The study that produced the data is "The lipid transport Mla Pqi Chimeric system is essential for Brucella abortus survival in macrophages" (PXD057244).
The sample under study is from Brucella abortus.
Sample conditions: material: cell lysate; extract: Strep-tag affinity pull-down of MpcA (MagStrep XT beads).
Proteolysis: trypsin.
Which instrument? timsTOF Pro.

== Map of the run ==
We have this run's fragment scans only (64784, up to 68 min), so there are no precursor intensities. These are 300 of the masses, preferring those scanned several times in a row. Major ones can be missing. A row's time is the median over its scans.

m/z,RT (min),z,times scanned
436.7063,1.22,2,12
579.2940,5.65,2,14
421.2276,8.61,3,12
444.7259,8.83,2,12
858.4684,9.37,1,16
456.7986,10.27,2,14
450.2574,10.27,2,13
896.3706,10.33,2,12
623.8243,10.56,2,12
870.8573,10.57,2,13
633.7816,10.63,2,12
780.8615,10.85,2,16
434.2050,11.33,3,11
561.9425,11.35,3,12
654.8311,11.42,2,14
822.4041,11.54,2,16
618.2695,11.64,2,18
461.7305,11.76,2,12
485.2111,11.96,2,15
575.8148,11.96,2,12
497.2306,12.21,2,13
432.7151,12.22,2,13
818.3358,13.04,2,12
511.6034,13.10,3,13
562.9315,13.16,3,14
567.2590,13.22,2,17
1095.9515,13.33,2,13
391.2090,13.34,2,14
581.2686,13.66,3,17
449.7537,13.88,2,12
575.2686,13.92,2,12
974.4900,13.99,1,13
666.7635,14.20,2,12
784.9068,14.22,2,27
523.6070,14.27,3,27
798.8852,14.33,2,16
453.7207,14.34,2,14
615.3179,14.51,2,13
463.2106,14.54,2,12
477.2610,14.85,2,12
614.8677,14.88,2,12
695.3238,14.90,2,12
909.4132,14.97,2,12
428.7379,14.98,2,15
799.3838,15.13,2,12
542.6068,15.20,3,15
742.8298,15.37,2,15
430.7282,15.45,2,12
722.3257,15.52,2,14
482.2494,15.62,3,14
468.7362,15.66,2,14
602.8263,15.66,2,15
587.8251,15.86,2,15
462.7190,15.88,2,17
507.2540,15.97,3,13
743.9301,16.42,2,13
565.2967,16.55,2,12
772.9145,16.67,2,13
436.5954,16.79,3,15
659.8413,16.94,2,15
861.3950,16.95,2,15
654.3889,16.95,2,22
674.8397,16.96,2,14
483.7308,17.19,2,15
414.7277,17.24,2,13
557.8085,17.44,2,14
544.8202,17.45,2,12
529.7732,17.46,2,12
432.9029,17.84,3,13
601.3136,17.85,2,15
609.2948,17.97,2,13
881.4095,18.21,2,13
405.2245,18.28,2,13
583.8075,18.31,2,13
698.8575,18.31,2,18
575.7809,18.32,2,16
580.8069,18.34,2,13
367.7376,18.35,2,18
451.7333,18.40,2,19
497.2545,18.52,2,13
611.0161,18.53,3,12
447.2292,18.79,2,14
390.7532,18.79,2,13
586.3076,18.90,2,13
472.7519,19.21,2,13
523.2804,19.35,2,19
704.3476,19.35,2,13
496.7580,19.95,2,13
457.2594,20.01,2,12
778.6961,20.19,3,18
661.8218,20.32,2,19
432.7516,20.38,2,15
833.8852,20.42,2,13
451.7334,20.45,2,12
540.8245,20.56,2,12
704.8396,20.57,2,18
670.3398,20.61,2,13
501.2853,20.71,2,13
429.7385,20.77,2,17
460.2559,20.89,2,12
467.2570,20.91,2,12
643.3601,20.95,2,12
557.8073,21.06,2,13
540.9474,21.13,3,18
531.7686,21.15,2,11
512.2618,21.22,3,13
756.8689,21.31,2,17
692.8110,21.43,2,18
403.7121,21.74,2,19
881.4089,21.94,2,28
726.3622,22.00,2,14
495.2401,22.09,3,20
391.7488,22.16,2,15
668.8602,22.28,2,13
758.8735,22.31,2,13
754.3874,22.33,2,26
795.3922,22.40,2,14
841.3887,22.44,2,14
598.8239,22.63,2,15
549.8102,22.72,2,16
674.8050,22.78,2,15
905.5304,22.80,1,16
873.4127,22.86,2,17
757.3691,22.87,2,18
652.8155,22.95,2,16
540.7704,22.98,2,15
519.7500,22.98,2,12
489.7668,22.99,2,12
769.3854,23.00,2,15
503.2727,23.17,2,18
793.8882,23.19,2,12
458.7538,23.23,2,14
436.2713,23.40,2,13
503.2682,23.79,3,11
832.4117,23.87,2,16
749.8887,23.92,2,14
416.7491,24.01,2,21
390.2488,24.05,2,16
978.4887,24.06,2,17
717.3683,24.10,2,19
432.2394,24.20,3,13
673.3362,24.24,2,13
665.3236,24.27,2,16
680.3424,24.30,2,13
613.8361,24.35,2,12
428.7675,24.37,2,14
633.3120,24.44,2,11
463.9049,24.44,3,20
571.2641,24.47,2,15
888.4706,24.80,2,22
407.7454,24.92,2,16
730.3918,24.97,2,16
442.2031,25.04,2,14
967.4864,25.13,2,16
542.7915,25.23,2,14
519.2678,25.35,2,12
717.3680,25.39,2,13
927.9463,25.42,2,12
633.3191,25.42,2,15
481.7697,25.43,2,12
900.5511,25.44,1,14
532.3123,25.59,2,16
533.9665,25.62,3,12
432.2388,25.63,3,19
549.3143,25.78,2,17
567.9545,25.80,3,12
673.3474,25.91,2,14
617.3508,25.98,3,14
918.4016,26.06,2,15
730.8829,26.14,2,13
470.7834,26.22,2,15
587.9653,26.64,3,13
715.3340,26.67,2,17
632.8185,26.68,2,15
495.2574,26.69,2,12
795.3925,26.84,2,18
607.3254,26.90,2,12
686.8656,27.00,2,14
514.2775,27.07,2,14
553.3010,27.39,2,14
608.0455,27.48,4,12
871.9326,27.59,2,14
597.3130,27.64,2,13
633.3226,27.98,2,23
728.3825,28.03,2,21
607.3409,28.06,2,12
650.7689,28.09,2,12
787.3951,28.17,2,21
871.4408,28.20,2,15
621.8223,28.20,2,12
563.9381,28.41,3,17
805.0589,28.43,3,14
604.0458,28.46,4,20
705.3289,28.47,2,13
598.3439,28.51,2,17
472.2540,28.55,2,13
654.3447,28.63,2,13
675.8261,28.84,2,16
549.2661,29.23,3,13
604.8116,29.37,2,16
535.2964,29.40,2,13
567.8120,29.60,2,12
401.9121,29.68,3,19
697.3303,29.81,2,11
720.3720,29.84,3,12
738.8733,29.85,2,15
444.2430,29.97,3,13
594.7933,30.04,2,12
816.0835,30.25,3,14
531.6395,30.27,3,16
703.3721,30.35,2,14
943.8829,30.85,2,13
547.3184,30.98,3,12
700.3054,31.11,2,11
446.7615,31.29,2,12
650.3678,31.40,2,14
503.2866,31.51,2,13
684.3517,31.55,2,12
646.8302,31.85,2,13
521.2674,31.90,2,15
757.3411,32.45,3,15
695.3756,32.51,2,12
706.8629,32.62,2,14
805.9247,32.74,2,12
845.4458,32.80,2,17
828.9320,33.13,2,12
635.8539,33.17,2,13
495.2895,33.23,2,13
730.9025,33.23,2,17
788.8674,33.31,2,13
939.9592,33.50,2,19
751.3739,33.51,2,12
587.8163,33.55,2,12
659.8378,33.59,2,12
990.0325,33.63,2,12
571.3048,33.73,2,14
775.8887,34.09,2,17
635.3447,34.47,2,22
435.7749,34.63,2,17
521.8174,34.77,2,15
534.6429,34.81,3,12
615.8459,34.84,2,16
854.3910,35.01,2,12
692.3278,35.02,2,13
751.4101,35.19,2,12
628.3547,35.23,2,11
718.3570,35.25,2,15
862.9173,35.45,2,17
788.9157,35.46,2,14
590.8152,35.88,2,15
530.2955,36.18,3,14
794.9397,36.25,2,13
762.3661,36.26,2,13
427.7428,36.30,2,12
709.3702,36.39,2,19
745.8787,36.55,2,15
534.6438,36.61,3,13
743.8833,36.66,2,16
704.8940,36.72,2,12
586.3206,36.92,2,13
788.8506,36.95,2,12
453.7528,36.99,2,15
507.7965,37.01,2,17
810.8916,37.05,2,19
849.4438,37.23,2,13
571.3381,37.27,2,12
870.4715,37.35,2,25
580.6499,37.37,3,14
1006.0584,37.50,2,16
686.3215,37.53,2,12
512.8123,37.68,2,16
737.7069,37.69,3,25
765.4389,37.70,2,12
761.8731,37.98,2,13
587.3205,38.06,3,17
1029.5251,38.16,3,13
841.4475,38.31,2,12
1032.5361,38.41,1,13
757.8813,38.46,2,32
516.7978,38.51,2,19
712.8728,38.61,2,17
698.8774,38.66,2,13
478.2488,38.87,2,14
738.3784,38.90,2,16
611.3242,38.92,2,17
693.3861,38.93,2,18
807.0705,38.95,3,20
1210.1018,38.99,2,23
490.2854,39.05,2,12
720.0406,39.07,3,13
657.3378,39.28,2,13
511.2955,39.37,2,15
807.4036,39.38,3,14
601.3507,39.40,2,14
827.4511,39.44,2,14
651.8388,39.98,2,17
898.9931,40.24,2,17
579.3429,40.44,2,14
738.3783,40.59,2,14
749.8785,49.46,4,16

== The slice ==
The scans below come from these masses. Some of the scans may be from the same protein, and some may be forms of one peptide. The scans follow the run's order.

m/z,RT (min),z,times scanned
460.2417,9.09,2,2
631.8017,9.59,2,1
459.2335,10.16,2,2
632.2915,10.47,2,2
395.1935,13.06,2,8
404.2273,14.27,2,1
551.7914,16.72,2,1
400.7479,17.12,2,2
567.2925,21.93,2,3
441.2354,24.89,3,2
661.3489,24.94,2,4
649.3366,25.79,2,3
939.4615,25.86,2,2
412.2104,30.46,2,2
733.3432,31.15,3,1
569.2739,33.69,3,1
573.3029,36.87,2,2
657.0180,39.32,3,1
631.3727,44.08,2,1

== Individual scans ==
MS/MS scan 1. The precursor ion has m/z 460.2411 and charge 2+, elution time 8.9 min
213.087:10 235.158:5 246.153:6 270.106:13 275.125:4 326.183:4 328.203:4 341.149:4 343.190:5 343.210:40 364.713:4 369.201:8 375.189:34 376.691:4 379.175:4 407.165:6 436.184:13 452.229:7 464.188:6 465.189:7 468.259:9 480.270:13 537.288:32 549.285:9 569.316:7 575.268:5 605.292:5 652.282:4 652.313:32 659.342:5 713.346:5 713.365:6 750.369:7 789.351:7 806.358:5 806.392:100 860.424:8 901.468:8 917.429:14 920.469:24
Proposed sequence: LGPDGHPAR 0.99
Protein: FAS1-like dehydratase domain-containing protein (BruAb2_0162, Q579S8)
Assignments: 806.392 (y_8), 343.210 (y_3), 375.189 (y_7 2+), 537.288 (y_5), 652.313 (y_6), 270.106 (int. GPD), 480.270 (y_4), 213.087 (int. PD), 246.153 (y_2), 326.183 (y_3-NH3)

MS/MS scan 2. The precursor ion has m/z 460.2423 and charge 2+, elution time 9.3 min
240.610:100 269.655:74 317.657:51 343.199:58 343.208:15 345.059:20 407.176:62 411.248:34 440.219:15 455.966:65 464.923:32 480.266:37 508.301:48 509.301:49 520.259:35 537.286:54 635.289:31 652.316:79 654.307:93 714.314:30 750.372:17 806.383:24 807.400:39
The same precursor as scan 1 and at about the same time. Shared peaks include scan 1's y_3, y_4, y_5, y_6 and y_8.
Proposed sequence: LGPDGHPAR 0.99
Protein: FAS1-like dehydratase domain-containing protein (BruAb2_0162, Q579S8)
Assignments: 652.316 (y_6), 537.286 (y_5), 317.657 (y_6-H2O 2+), 480.266 (y_4), 520.259 (y_5-NH3), 635.289 (y_6-NH3), 806.383 (y_8), 343.208 (y_3), 440.219 (b_5)

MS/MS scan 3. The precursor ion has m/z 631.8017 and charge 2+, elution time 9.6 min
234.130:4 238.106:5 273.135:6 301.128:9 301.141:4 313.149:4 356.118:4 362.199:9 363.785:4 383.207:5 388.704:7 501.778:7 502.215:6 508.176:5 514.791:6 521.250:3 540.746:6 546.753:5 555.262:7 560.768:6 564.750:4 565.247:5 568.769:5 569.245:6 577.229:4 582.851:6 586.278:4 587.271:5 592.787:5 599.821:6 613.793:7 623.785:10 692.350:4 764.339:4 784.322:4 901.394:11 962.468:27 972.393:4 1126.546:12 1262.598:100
Proposed sequence: HYVNGC[Carbamidomethyl]AVQSK 0.90
Protein: 3'(2'),5'-bisphosphate nucleotidase CysQ (cysQ, Q57FI3)
Assignments: 962.468 (y_9), 901.394 (b_8), 362.199 (y_3), 301.128 (b_2), 273.135 (a_2), 784.322 (b_7-H2O)

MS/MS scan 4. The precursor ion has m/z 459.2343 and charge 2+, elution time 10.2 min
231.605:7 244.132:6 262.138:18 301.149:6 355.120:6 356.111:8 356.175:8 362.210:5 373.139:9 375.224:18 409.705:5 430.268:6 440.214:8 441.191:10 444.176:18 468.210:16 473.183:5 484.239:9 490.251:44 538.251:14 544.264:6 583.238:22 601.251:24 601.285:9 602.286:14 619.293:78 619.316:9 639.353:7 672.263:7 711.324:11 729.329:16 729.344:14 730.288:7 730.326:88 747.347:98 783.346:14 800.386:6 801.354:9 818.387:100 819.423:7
Proposed sequence: VAQEDLDK 0.99
Protein: 3-isopropylmalate dehydratase small subunit (leuD, Q579A4)
Assignments: 818.387 (y_7), 747.347 (y_6), 730.326 (y_6-NH3), 619.293 (y_5), 490.251 (y_4), 375.224 (y_3), 262.138 (y_2), 729.344 (y_6-H2O), 801.354 (y_7-NH3), 601.285 (y_5-H2O), 244.132 (y_2-H2O), 301.149 (y_5-H2O 2+), 800.386 (y_7-H2O), 409.705 (y_7 2+)

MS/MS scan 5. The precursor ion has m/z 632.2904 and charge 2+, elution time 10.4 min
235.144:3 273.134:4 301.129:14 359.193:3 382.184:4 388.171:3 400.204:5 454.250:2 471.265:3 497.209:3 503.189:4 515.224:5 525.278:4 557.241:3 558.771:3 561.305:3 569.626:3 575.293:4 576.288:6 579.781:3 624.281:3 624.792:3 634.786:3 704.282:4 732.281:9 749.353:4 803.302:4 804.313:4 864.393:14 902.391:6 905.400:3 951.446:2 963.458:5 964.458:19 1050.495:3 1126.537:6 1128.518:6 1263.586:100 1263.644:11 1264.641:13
Relative to scan 3, this peptide measures about 0.98 Da heavier. Shared peaks include scan 3's b_2. Shifted by that mass: scan 3's b_8 to 902.391, y_9 to 963.458.
Proposed sequence: HYVN[Deamidated]GC[Carbamidomethyl]AVQSK 0.99
Protein: 3'(2'),5'-bisphosphate nucleotidase CysQ (cysQ, Q57FI3)
Assignments: 1263.586 (precursor), 301.129 (b_2), 864.393 (y_8), 732.281 (b_6), 902.391 (b_8), 1126.537 (y_10), 400.204 (b_3), 515.224 (b_4), 963.458 (y_9), 382.184 (b_3-H2O), 803.302 (b_7), 704.282 (a_6), 273.134 (a_2), 749.353 (y_7), 497.209 (b_4-H2O)

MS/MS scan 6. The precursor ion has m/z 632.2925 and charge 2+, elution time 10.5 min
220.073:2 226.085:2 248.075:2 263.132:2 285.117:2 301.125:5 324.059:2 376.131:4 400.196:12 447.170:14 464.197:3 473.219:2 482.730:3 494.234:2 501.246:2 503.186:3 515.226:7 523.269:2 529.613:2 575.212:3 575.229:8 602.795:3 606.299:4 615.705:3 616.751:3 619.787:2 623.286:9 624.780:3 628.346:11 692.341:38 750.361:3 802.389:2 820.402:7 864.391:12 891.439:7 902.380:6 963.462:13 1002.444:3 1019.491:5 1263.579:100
Same precursor as scan 5 and at about the same time. Recurring here: that scan's b_2, b_3, b_4, b_8, y_8 and y_9.
Proposed sequence: HYVN[Deamidated]GC[Carbamidomethyl]AVQSK 0.98
Protein: 3'(2'),5'-bisphosphate nucleotidase CysQ (cysQ, Q57FI3)
Assignments: 1263.579 (precursor), 692.341 (y_6), 963.462 (y_9), 400.196 (b_3), 864.391 (y_8), 623.286 (precursor-H2O 2+), 515.226 (b_4), 902.380 (b_8), 301.125 (b_2), 473.219 (y_9-H2O 2+)

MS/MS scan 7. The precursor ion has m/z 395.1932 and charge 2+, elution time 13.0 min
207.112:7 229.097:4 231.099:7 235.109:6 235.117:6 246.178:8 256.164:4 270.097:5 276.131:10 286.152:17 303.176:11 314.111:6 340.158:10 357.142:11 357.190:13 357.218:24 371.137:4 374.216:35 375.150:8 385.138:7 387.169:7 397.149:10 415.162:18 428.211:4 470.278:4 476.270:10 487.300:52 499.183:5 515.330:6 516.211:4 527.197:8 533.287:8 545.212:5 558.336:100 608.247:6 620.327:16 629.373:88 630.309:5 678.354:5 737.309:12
Proposed sequence: no peptide assigned

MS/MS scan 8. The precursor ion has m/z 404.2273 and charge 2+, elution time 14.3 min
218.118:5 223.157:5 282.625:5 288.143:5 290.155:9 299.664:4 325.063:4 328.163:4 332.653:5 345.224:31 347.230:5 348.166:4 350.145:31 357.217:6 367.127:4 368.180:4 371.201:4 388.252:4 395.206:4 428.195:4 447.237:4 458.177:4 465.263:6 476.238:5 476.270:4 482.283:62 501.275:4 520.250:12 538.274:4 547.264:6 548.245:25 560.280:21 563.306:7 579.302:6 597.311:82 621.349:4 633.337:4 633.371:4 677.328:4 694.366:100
Proposed sequence: LPDHLGR 0.98
Protein: 3'(2'),5'-bisphosphate nucleotidase CysQ (cysQ, Q57FI3)
Assignments: 694.366 (y_6), 597.311 (y_5), 482.283 (y_4), 350.145 (int. PDH), 345.224 (y_3), 520.250 (int. PDHLG), 290.155 (y_5-H2O 2+), 579.302 (y_5-H2O), 465.263 (y_4-NH3), 633.337 (b_6)

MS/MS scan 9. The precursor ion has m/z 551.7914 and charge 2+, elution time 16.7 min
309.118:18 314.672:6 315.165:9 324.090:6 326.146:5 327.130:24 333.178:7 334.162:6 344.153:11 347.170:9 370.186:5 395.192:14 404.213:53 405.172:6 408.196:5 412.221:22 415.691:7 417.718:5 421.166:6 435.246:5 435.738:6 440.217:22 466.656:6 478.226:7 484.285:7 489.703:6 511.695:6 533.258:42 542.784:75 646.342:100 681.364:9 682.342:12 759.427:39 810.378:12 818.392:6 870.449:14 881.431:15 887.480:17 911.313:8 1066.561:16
Proposed sequence: QSQILEAEGK 0.99
Protein: SPFH domain/Band 7 family protein (BruAb2_0075, Q57A08)
Assignments: 646.342 (y_6), 542.784 (precursor-H2O 2+), 404.213 (y_4), 533.258 (y_5), 759.427 (y_7), 327.130 (b_3-NH3), 440.217 (b_4-NH3), 887.480 (y_8), 881.431 (b_8-H2O), 870.449 (y_8-NH3), 682.342 (b_6-NH3), 344.153 (b_3), 681.364 (b_6-H2O), 315.165 (y_3-H2O), 333.178 (y_3), 435.738 (y_8-NH3 2+), 314.672 (y_6-H2O 2+), 326.146 (b_3-H2O), 435.246 (y_8-H2O 2+)

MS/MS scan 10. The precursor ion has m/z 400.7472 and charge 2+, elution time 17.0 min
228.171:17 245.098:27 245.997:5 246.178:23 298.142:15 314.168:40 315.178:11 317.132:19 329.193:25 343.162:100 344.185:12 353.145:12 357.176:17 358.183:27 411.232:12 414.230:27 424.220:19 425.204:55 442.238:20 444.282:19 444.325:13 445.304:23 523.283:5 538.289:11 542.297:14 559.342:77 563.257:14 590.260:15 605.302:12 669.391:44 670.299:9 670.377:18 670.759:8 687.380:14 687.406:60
Proposed sequence: IQDVVVK 0.95
Protein: FAS1-like dehydratase domain-containing protein (BruAb2_0162, Q579S8)
Assignments: 343.162 (int. QDV), 559.342 (y_5), 687.406 (y_6), 669.391 (y_6-H2O), 314.168 (int. DVV), 246.178 (y_2), 670.377 (y_6-NH3), 228.171 (y_2-H2O), 357.176 (b_3), 444.325 (y_4), 538.289 (b_5-NH3)

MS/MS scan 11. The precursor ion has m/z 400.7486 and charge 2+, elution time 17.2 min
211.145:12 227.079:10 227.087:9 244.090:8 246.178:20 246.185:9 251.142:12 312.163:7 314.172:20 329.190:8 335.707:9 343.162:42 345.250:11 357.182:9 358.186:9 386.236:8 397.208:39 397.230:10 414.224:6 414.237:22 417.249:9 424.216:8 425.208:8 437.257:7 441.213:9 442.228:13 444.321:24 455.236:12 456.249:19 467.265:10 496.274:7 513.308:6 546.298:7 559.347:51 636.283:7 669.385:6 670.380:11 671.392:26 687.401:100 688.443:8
The same precursor as scan 10 and at about the same time. The peaks in common include scan 10's b_3, y_2, y_4, y_5 and y_6.
Proposed sequence: IQDVVVK 0.99
Protein: FAS1-like dehydratase domain-containing protein (BruAb2_0162, Q579S8)
Assignments: 687.401 (y_6), 559.347 (y_5), 343.162 (int. QDV), 444.321 (y_4), 314.172 (int. DVV), 246.178 (y_2), 456.249 (b_4), 442.228 (int. QDVV), 345.250 (y_3), 670.380 (y_6-NH3), 357.182 (b_3), 669.385 (y_6-H2O)

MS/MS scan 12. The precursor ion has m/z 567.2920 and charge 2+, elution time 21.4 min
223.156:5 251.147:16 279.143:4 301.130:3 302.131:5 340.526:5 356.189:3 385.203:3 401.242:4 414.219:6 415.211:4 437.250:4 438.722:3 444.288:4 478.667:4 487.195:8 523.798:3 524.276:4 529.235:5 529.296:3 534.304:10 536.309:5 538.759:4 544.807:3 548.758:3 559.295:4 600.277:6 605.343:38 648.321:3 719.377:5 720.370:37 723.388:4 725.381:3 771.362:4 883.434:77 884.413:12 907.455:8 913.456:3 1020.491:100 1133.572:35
Proposed sequence: IHYDAPYVR 0.99
Protein: FAS1-like dehydratase domain-containing protein (BruAb2_0162, Q579S8)
Assignments: 1020.491 (y_8), 883.434 (y_7), 605.343 (y_5), 720.370 (y_6), 1133.572 (precursor), 251.147 (b_2), 534.304 (y_4), 487.195 (int. HYDA), 414.219 (b_3), 600.277 (b_5), 223.156 (a_2), 529.235 (b_4), 437.250 (y_3), 301.130 (int. HY)

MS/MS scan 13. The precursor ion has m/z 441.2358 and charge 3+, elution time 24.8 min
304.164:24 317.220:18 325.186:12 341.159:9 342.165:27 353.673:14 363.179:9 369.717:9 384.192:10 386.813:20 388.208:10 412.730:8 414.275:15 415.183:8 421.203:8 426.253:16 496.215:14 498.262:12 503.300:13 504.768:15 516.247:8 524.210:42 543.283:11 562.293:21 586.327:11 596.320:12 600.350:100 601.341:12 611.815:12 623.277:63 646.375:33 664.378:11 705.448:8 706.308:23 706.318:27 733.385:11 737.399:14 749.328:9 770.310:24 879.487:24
Proposed sequence: VVDEAAHPWGIK 0.99
Protein: SPFH domain/Band 7 family protein (BruAb2_0075, Q57A08)
Assignments: 600.350 (y_5), 879.487 (y_8), 317.220 (y_3), 504.768 (y_9 2+), 737.399 (y_6), 503.300 (y_4), 611.815 (y_11 2+), 341.159 (int. PWG), 415.183 (int. VDEA)

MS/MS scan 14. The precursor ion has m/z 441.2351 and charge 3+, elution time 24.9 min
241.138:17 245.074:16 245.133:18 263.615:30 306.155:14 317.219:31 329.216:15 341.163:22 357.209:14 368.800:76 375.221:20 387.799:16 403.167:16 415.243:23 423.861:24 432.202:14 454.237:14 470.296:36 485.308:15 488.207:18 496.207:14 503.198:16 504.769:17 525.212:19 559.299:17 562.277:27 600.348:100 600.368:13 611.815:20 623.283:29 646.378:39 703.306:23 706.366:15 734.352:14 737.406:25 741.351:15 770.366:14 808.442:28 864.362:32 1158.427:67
Same precursor as scan 13 and at about the same time. The peaks in common include scan 13's y_3, y_5, y_6, y_9 2+ and y_11 2+.
Proposed sequence: VVDEAAHPWGIK 0.99
Protein: SPFH domain/Band 7 family protein (BruAb2_0075, Q57A08)
Assignments: 600.348 (y_5), 317.219 (y_3), 808.442 (y_7), 562.277 (y_10 2+), 737.406 (y_6), 611.815 (y_11 2+), 504.769 (y_9 2+), 306.155 (int. AHP)

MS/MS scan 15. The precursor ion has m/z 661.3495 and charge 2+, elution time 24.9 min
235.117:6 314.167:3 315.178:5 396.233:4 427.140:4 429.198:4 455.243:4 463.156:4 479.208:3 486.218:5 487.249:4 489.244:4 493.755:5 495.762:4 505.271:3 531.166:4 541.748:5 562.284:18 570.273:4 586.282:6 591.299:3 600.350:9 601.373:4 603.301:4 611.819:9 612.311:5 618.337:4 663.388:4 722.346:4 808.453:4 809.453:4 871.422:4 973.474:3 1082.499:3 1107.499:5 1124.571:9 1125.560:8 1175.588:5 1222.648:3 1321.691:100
Same neutral mass as scan 14, in a different charge state and at about the same time. Recurring here: that scan's y_5, y_7, y_10 2+ and y_11 2+.
Proposed sequence: VVDEAAHPWGIK 0.99
Protein: SPFH domain/Band 7 family protein (BruAb2_0075, Q57A08)
Assignments: 1321.691 (precursor), 562.284 (y_10 2+), 611.819 (y_11 2+), 600.350 (y_5), 1175.588 (b_11), 722.346 (b_7), 495.762 (y_9-H2O 2+), 603.301 (y_11-NH3 2+), 808.453 (y_7), 314.167 (b_3)

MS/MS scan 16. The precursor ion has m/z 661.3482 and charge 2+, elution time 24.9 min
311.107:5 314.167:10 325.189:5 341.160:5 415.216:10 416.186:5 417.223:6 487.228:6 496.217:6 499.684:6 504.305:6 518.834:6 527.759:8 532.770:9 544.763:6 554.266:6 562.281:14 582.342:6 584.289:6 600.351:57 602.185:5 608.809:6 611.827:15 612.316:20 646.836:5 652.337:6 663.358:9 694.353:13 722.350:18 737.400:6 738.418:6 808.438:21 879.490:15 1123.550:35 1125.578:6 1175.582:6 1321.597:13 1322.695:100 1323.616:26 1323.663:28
Same neutral mass as scan 14, at another charge and at about the same time. Shared peaks include scan 14's y_5, y_6, y_7 and y_10 2+.
Proposed sequence: VVDEAAHPWGIK 0.99
Protein: SPFH domain/Band 7 family protein (BruAb2_0075, Q57A08)
Assignments: 600.351 (y_5), 1123.550 (y_10), 808.438 (y_7), 722.350 (b_7), 879.490 (y_8), 562.281 (y_10 2+), 694.353 (a_7), 314.167 (b_3), 737.400 (y_6), 652.337 (precursor-H2O 2+), 1175.582 (b_11), 341.160 (int. PWG)

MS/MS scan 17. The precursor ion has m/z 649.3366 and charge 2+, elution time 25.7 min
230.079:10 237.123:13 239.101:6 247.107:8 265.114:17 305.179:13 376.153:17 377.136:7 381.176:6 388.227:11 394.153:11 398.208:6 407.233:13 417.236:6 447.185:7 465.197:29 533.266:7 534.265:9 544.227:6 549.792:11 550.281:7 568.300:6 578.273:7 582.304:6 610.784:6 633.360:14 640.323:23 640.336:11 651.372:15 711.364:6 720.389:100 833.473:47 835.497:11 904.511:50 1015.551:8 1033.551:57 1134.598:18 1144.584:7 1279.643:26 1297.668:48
Proposed sequence: YTEALSNITSAK 0.99
Protein: SPFH domain/Band 7 family protein (BruAb2_0075, Q57A08)
Assignments: 720.389 (y_7), 1033.551 (y_10), 904.511 (y_9), 1297.668 (precursor), 833.473 (y_8), 465.197 (b_4), 1134.598 (y_11), 265.114 (b_2), 376.153 (b_3-H2O), 633.360 (y_6), 237.123 (a_2), 305.179 (y_3), 640.336 (precursor-H2O 2+), 1015.551 (y_10-H2O), 247.107 (b_2-H2O), 578.273 (b_5), 447.185 (b_4-H2O), 417.236 (y_8 2+)

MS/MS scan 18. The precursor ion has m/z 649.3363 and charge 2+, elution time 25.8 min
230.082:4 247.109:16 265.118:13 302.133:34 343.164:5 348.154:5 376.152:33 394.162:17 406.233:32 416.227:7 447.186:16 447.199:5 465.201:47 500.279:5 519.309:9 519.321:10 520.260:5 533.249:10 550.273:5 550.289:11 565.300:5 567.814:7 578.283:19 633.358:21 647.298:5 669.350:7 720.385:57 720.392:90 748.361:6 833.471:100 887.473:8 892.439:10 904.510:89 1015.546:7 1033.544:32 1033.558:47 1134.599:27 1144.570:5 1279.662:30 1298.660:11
The same precursor as scan 17 and at about the same time. Recurring here: that scan's b_4, b_5, y_6, y_7, y_8, y_9, y_10 and y_11.
Proposed sequence: YTEALSNITSAK 0.99
Protein: SPFH domain/Band 7 family protein (BruAb2_0075, Q57A08)
Assignments: 833.471 (y_8), 904.510 (y_9), 720.385 (y_7), 1033.558 (y_10), 465.201 (b_4), 302.133 (int. TEA), 376.152 (b_3-H2O), 406.233 (y_4), 1134.599 (y_11), 633.358 (y_6), 578.283 (b_5), 394.162 (b_3), 247.109 (b_2-H2O), 447.186 (b_4-H2O), 265.118 (b_2), 550.289 (a_5), 892.439 (b_8), 519.309 (y_5), 887.473 (y_9-NH3), 1015.546 (y_10-H2O), 567.814 (y_11 2+), 647.298 (b_6-H2O)

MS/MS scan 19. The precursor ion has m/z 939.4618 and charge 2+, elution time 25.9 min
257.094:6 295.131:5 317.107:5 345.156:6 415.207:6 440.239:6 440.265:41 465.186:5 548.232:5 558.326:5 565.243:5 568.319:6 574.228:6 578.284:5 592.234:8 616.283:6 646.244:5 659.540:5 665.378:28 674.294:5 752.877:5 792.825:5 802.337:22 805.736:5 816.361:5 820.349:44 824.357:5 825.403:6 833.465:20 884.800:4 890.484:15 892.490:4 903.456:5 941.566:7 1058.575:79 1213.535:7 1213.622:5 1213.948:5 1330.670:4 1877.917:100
Proposed sequence: EVFGDGSQPAGPAPQPPAR 0.90
Protein: SPFH domain/Band 7 family protein (BruAb2_0075, Q57A08)
Assignments: 1877.917 (precursor), 1058.575 (y_11), 820.349 (b_8), 440.265 (y_4), 665.378 (y_6), 802.337 (b_8-H2O), 833.465 (y_8), 890.484 (y_9), 1213.535 (b_13), 825.403 (y_17 2+), 568.319 (y_5), 548.232 (b_5), 317.107 (int. GDGS), 1330.670 (y_14)

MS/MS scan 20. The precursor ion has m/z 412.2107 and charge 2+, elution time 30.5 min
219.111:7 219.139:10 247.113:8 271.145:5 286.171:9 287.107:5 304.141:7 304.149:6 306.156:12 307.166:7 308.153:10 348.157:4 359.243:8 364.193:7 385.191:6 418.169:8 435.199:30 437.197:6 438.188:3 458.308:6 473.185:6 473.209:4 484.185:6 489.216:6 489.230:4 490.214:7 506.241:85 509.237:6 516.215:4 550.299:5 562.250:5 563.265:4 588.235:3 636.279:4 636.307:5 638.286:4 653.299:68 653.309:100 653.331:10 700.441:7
Proposed sequence: GLFAEMR 0.99
Protein: 3-isopropylmalate dehydratase small subunit (leuD, Q579A4)
Assignments: 653.309 (y_5), 506.241 (y_4), 435.199 (y_3), 306.156 (y_2), 418.169 (y_3-NH3), 219.111 (int. FA), 489.216 (y_4-NH3), 636.279 (y_5-NH3), 348.157 (int. FAE)

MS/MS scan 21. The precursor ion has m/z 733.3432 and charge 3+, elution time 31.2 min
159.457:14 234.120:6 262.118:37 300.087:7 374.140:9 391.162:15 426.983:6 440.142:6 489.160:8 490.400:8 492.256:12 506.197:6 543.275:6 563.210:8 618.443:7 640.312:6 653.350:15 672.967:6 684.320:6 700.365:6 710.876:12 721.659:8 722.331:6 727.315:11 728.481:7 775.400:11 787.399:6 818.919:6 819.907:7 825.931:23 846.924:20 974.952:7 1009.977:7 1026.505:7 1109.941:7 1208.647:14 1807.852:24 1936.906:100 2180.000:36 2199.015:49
Proposed sequence: FNEDGSENPDFVLNKPGYR 0.90
Protein: 3-isopropylmalate dehydratase small subunit (leuD, Q579A4)
Assignments: 1936.906 (y_17), 262.118 (b_2), 1807.852 (y_16), 846.924 (y_15 2+), 391.162 (b_3), 653.350 (y_11 2+), 1208.647 (y_10), 492.256 (y_4), 374.140 (b_3-NH3), 489.160 (b_4-NH3), 563.210 (b_5), 684.320 (y_18 3+), 234.120 (a_2), 506.197 (b_4)

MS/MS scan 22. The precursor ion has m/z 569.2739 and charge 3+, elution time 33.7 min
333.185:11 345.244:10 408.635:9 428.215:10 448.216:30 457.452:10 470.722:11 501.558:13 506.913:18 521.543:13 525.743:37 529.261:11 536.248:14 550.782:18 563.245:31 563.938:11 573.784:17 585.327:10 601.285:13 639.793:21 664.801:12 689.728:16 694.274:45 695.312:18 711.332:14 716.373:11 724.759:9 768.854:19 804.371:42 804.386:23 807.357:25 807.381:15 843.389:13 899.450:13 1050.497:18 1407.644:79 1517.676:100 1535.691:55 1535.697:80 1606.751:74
Against scan 4, the neutral mass is about 788.35 Da heavier. Shifted by that mass: that scan's y_2 to 1050.497 (y_9 here), y_5 to 1407.644 (y_12 here), y_6 to 1535.697 (y_13 here), y_7 to 1606.751 (y_14 here).
Proposed sequence: VAQEDLDKLMDDASR 0.99
Protein: 3-isopropylmalate dehydratase small subunit (leuD, Q579A4)
Assignments: 1517.676 (y_13-H2O), 1535.697 (y_13), 1407.644 (y_12), 1606.751 (y_14), 694.274 (y_6), 525.743 (y_9 2+), 563.245 (y_5), 448.216 (y_4), 807.357 (y_7), 639.793 (y_11 2+), 695.312 (y_12-H2O 2+), 1050.497 (y_9), 573.784 (y_10-NH3 2+), 536.248 (y_14 3+), 899.450 (b_8), 333.185 (y_3), 428.215 (b_4)

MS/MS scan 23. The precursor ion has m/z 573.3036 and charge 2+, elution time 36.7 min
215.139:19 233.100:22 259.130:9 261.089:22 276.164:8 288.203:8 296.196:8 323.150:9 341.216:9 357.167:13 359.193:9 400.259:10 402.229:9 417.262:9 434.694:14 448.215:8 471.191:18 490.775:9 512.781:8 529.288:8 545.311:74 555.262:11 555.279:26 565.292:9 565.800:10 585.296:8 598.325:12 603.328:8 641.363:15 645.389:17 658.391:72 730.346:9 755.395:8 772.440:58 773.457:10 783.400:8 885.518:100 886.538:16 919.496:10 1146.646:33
Proposed sequence: MELNIEQLR 0.99
Protein: FAS1-like dehydratase domain-containing protein (BruAb2_0162, Q579S8)
Assignments: 885.518 (y_7), 545.311 (y_4), 658.391 (y_5), 772.440 (y_6), 261.089 (b_2), 471.191 (b_4-NH3), 641.363 (y_5-NH3), 730.346 (b_6), 288.203 (y_2), 755.395 (y_6-NH3)

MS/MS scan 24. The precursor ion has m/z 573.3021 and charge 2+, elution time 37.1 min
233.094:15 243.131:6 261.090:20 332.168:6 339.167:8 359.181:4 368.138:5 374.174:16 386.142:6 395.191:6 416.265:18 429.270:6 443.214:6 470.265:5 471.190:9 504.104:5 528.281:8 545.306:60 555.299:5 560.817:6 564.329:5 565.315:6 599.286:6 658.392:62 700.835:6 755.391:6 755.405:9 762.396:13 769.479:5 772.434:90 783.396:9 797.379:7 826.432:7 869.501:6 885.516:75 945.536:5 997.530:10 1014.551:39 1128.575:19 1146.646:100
The same precursor as scan 23 and at about the same time. The peaks in common include that scan's b_2, y_4, y_5, y_6 and y_7.
Proposed sequence: MELNIEQLR 0.99
Protein: FAS1-like dehydratase domain-containing protein (BruAb2_0162, Q579S8)
Assignments: 772.434 (y_6), 885.516 (y_7), 658.392 (y_5), 545.306 (y_4), 1014.551 (y_8), 261.090 (b_2), 416.265 (y_3), 374.174 (b_3), 233.094 (a_2), 997.530 (y_8-NH3), 755.405 (y_6-NH3), 471.190 (b_4-NH3), 528.281 (y_4-NH3), 470.265 (int. ELNI)

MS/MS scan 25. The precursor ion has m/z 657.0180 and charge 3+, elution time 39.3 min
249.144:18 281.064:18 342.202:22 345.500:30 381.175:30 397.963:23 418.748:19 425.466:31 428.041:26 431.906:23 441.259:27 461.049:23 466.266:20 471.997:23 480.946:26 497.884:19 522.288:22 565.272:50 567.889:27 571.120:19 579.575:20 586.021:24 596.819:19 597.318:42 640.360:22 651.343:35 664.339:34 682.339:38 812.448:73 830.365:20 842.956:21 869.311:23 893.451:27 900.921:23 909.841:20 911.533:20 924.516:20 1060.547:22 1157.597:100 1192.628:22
Proposed sequence: VEIKDINPPADIVTSMAR 0.90
Protein: SPFH domain/Band 7 family protein (BruAb2_0075, Q57A08)
Assignments: 1157.597 (y_11), 812.448 (b_7), 565.272 (y_5), 651.343 (precursor-NH3 3+), 664.339 (y_6), 381.175 (int. PPAD), 342.202 (b_3), 1192.628 (b_11), 1060.547 (y_10), 596.819 (b_11 2+)

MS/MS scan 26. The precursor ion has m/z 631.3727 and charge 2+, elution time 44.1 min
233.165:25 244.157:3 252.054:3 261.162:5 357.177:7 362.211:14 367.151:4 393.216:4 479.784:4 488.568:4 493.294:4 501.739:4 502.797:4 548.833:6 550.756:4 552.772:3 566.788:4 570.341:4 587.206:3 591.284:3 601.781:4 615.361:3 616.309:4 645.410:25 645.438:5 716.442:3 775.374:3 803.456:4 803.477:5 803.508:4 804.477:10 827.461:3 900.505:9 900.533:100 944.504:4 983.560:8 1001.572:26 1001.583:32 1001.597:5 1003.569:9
Proposed sequence: FITPSAPLLFR 0.99
Protein: FAS1-like dehydratase domain-containing protein (BruAb2_0162, Q579S8)
Assignments: 900.533 (y_8), 1001.583 (y_9), 233.165 (a_2), 645.410 (y_5), 362.211 (b_3), 983.560 (y_9-H2O), 357.177 (int. TPSA), 548.833 (y_10-H2O 2+), 803.477 (y_7), 261.162 (b_2), 827.461 (b_8), 716.442 (y_6)

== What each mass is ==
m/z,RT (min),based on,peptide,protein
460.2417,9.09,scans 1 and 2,LGPDGHPAR,FAS1-like dehydratase domain-containing protein (Q579S8)
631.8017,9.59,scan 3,HYVNGC[Carbamidomethyl]AVQSK,cysQ
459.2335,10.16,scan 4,VAQEDLDK,leuD
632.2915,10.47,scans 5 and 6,HYVN[Deamidated]GC[Carbamidomethyl]AVQSK,cysQ
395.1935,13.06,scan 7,unlabelled,-
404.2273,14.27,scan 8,LPDHLGR,cysQ
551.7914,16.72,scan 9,QSQILEAEGK,SPFH domain/Band 7 family protein (Q57A08)
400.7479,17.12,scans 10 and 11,IQDVVVK,FAS1-like dehydratase domain-containing protein (Q579S8)
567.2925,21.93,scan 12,IHYDAPYVR,FAS1-like dehydratase domain-containing protein (Q579S8)
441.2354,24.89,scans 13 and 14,VVDEAAHPWGIK,SPFH domain/Band 7 family protein (Q57A08)
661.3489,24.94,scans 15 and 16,VVDEAAHPWGIK,SPFH domain/Band 7 family protein (Q57A08)
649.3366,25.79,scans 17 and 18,YTEALSNITSAK,SPFH domain/Band 7 family protein (Q57A08)
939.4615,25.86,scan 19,EVFGDGSQPAGPAPQPPAR,SPFH domain/Band 7 family protein (Q57A08)
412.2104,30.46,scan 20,GLFAEMR,leuD
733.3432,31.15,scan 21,FNEDGSENPDFVLNKPGYR,leuD
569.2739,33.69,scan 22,VAQEDLDKLMDDASR,leuD
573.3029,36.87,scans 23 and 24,MELNIEQLR,FAS1-like dehydratase domain-containing protein (Q579S8)
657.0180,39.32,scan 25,VEIKDINPPADIVTSMAR,SPFH domain/Band 7 family protein (Q57A08)
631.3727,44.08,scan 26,FITPSAPLLFR,FAS1-like dehydratase domain-containing protein (Q579S8)

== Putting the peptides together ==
- Scans 1, 2, 10, 11, 12, 23, 24 and 26: 5 peptides of FAS1-like dehydratase domain-containing protein (BruAb2_0162, Q579S8). These scans cover residues 1-9, 64-72, 109-115, 171-181 and 192-200 of its 278 residues.
- Scans 3, 5, 6 and 8: 2 peptides of 3'(2'),5'-bisphosphate nucleotidase CysQ (cysQ, Q57FI3). These scans cover residues 19-29 and 70-76 of its 266 residues.
- Scans 4, 20, 21 and 22: 4 peptides of 3-isopropylmalate dehydratase small subunit (leuD, Q579A4). These scans cover residues 41-66 and 121-135 of its 201 residues.
- Scans 9, 13, 14, 15, 16, 17, 18, 19 and 25: 5 peptides of SPFH domain/Band 7 family protein (BruAb2_0075, Q57A08). These scans cover residues 145-156, 160-177, 208-217, 262-273 and 300-318 of its 328 residues.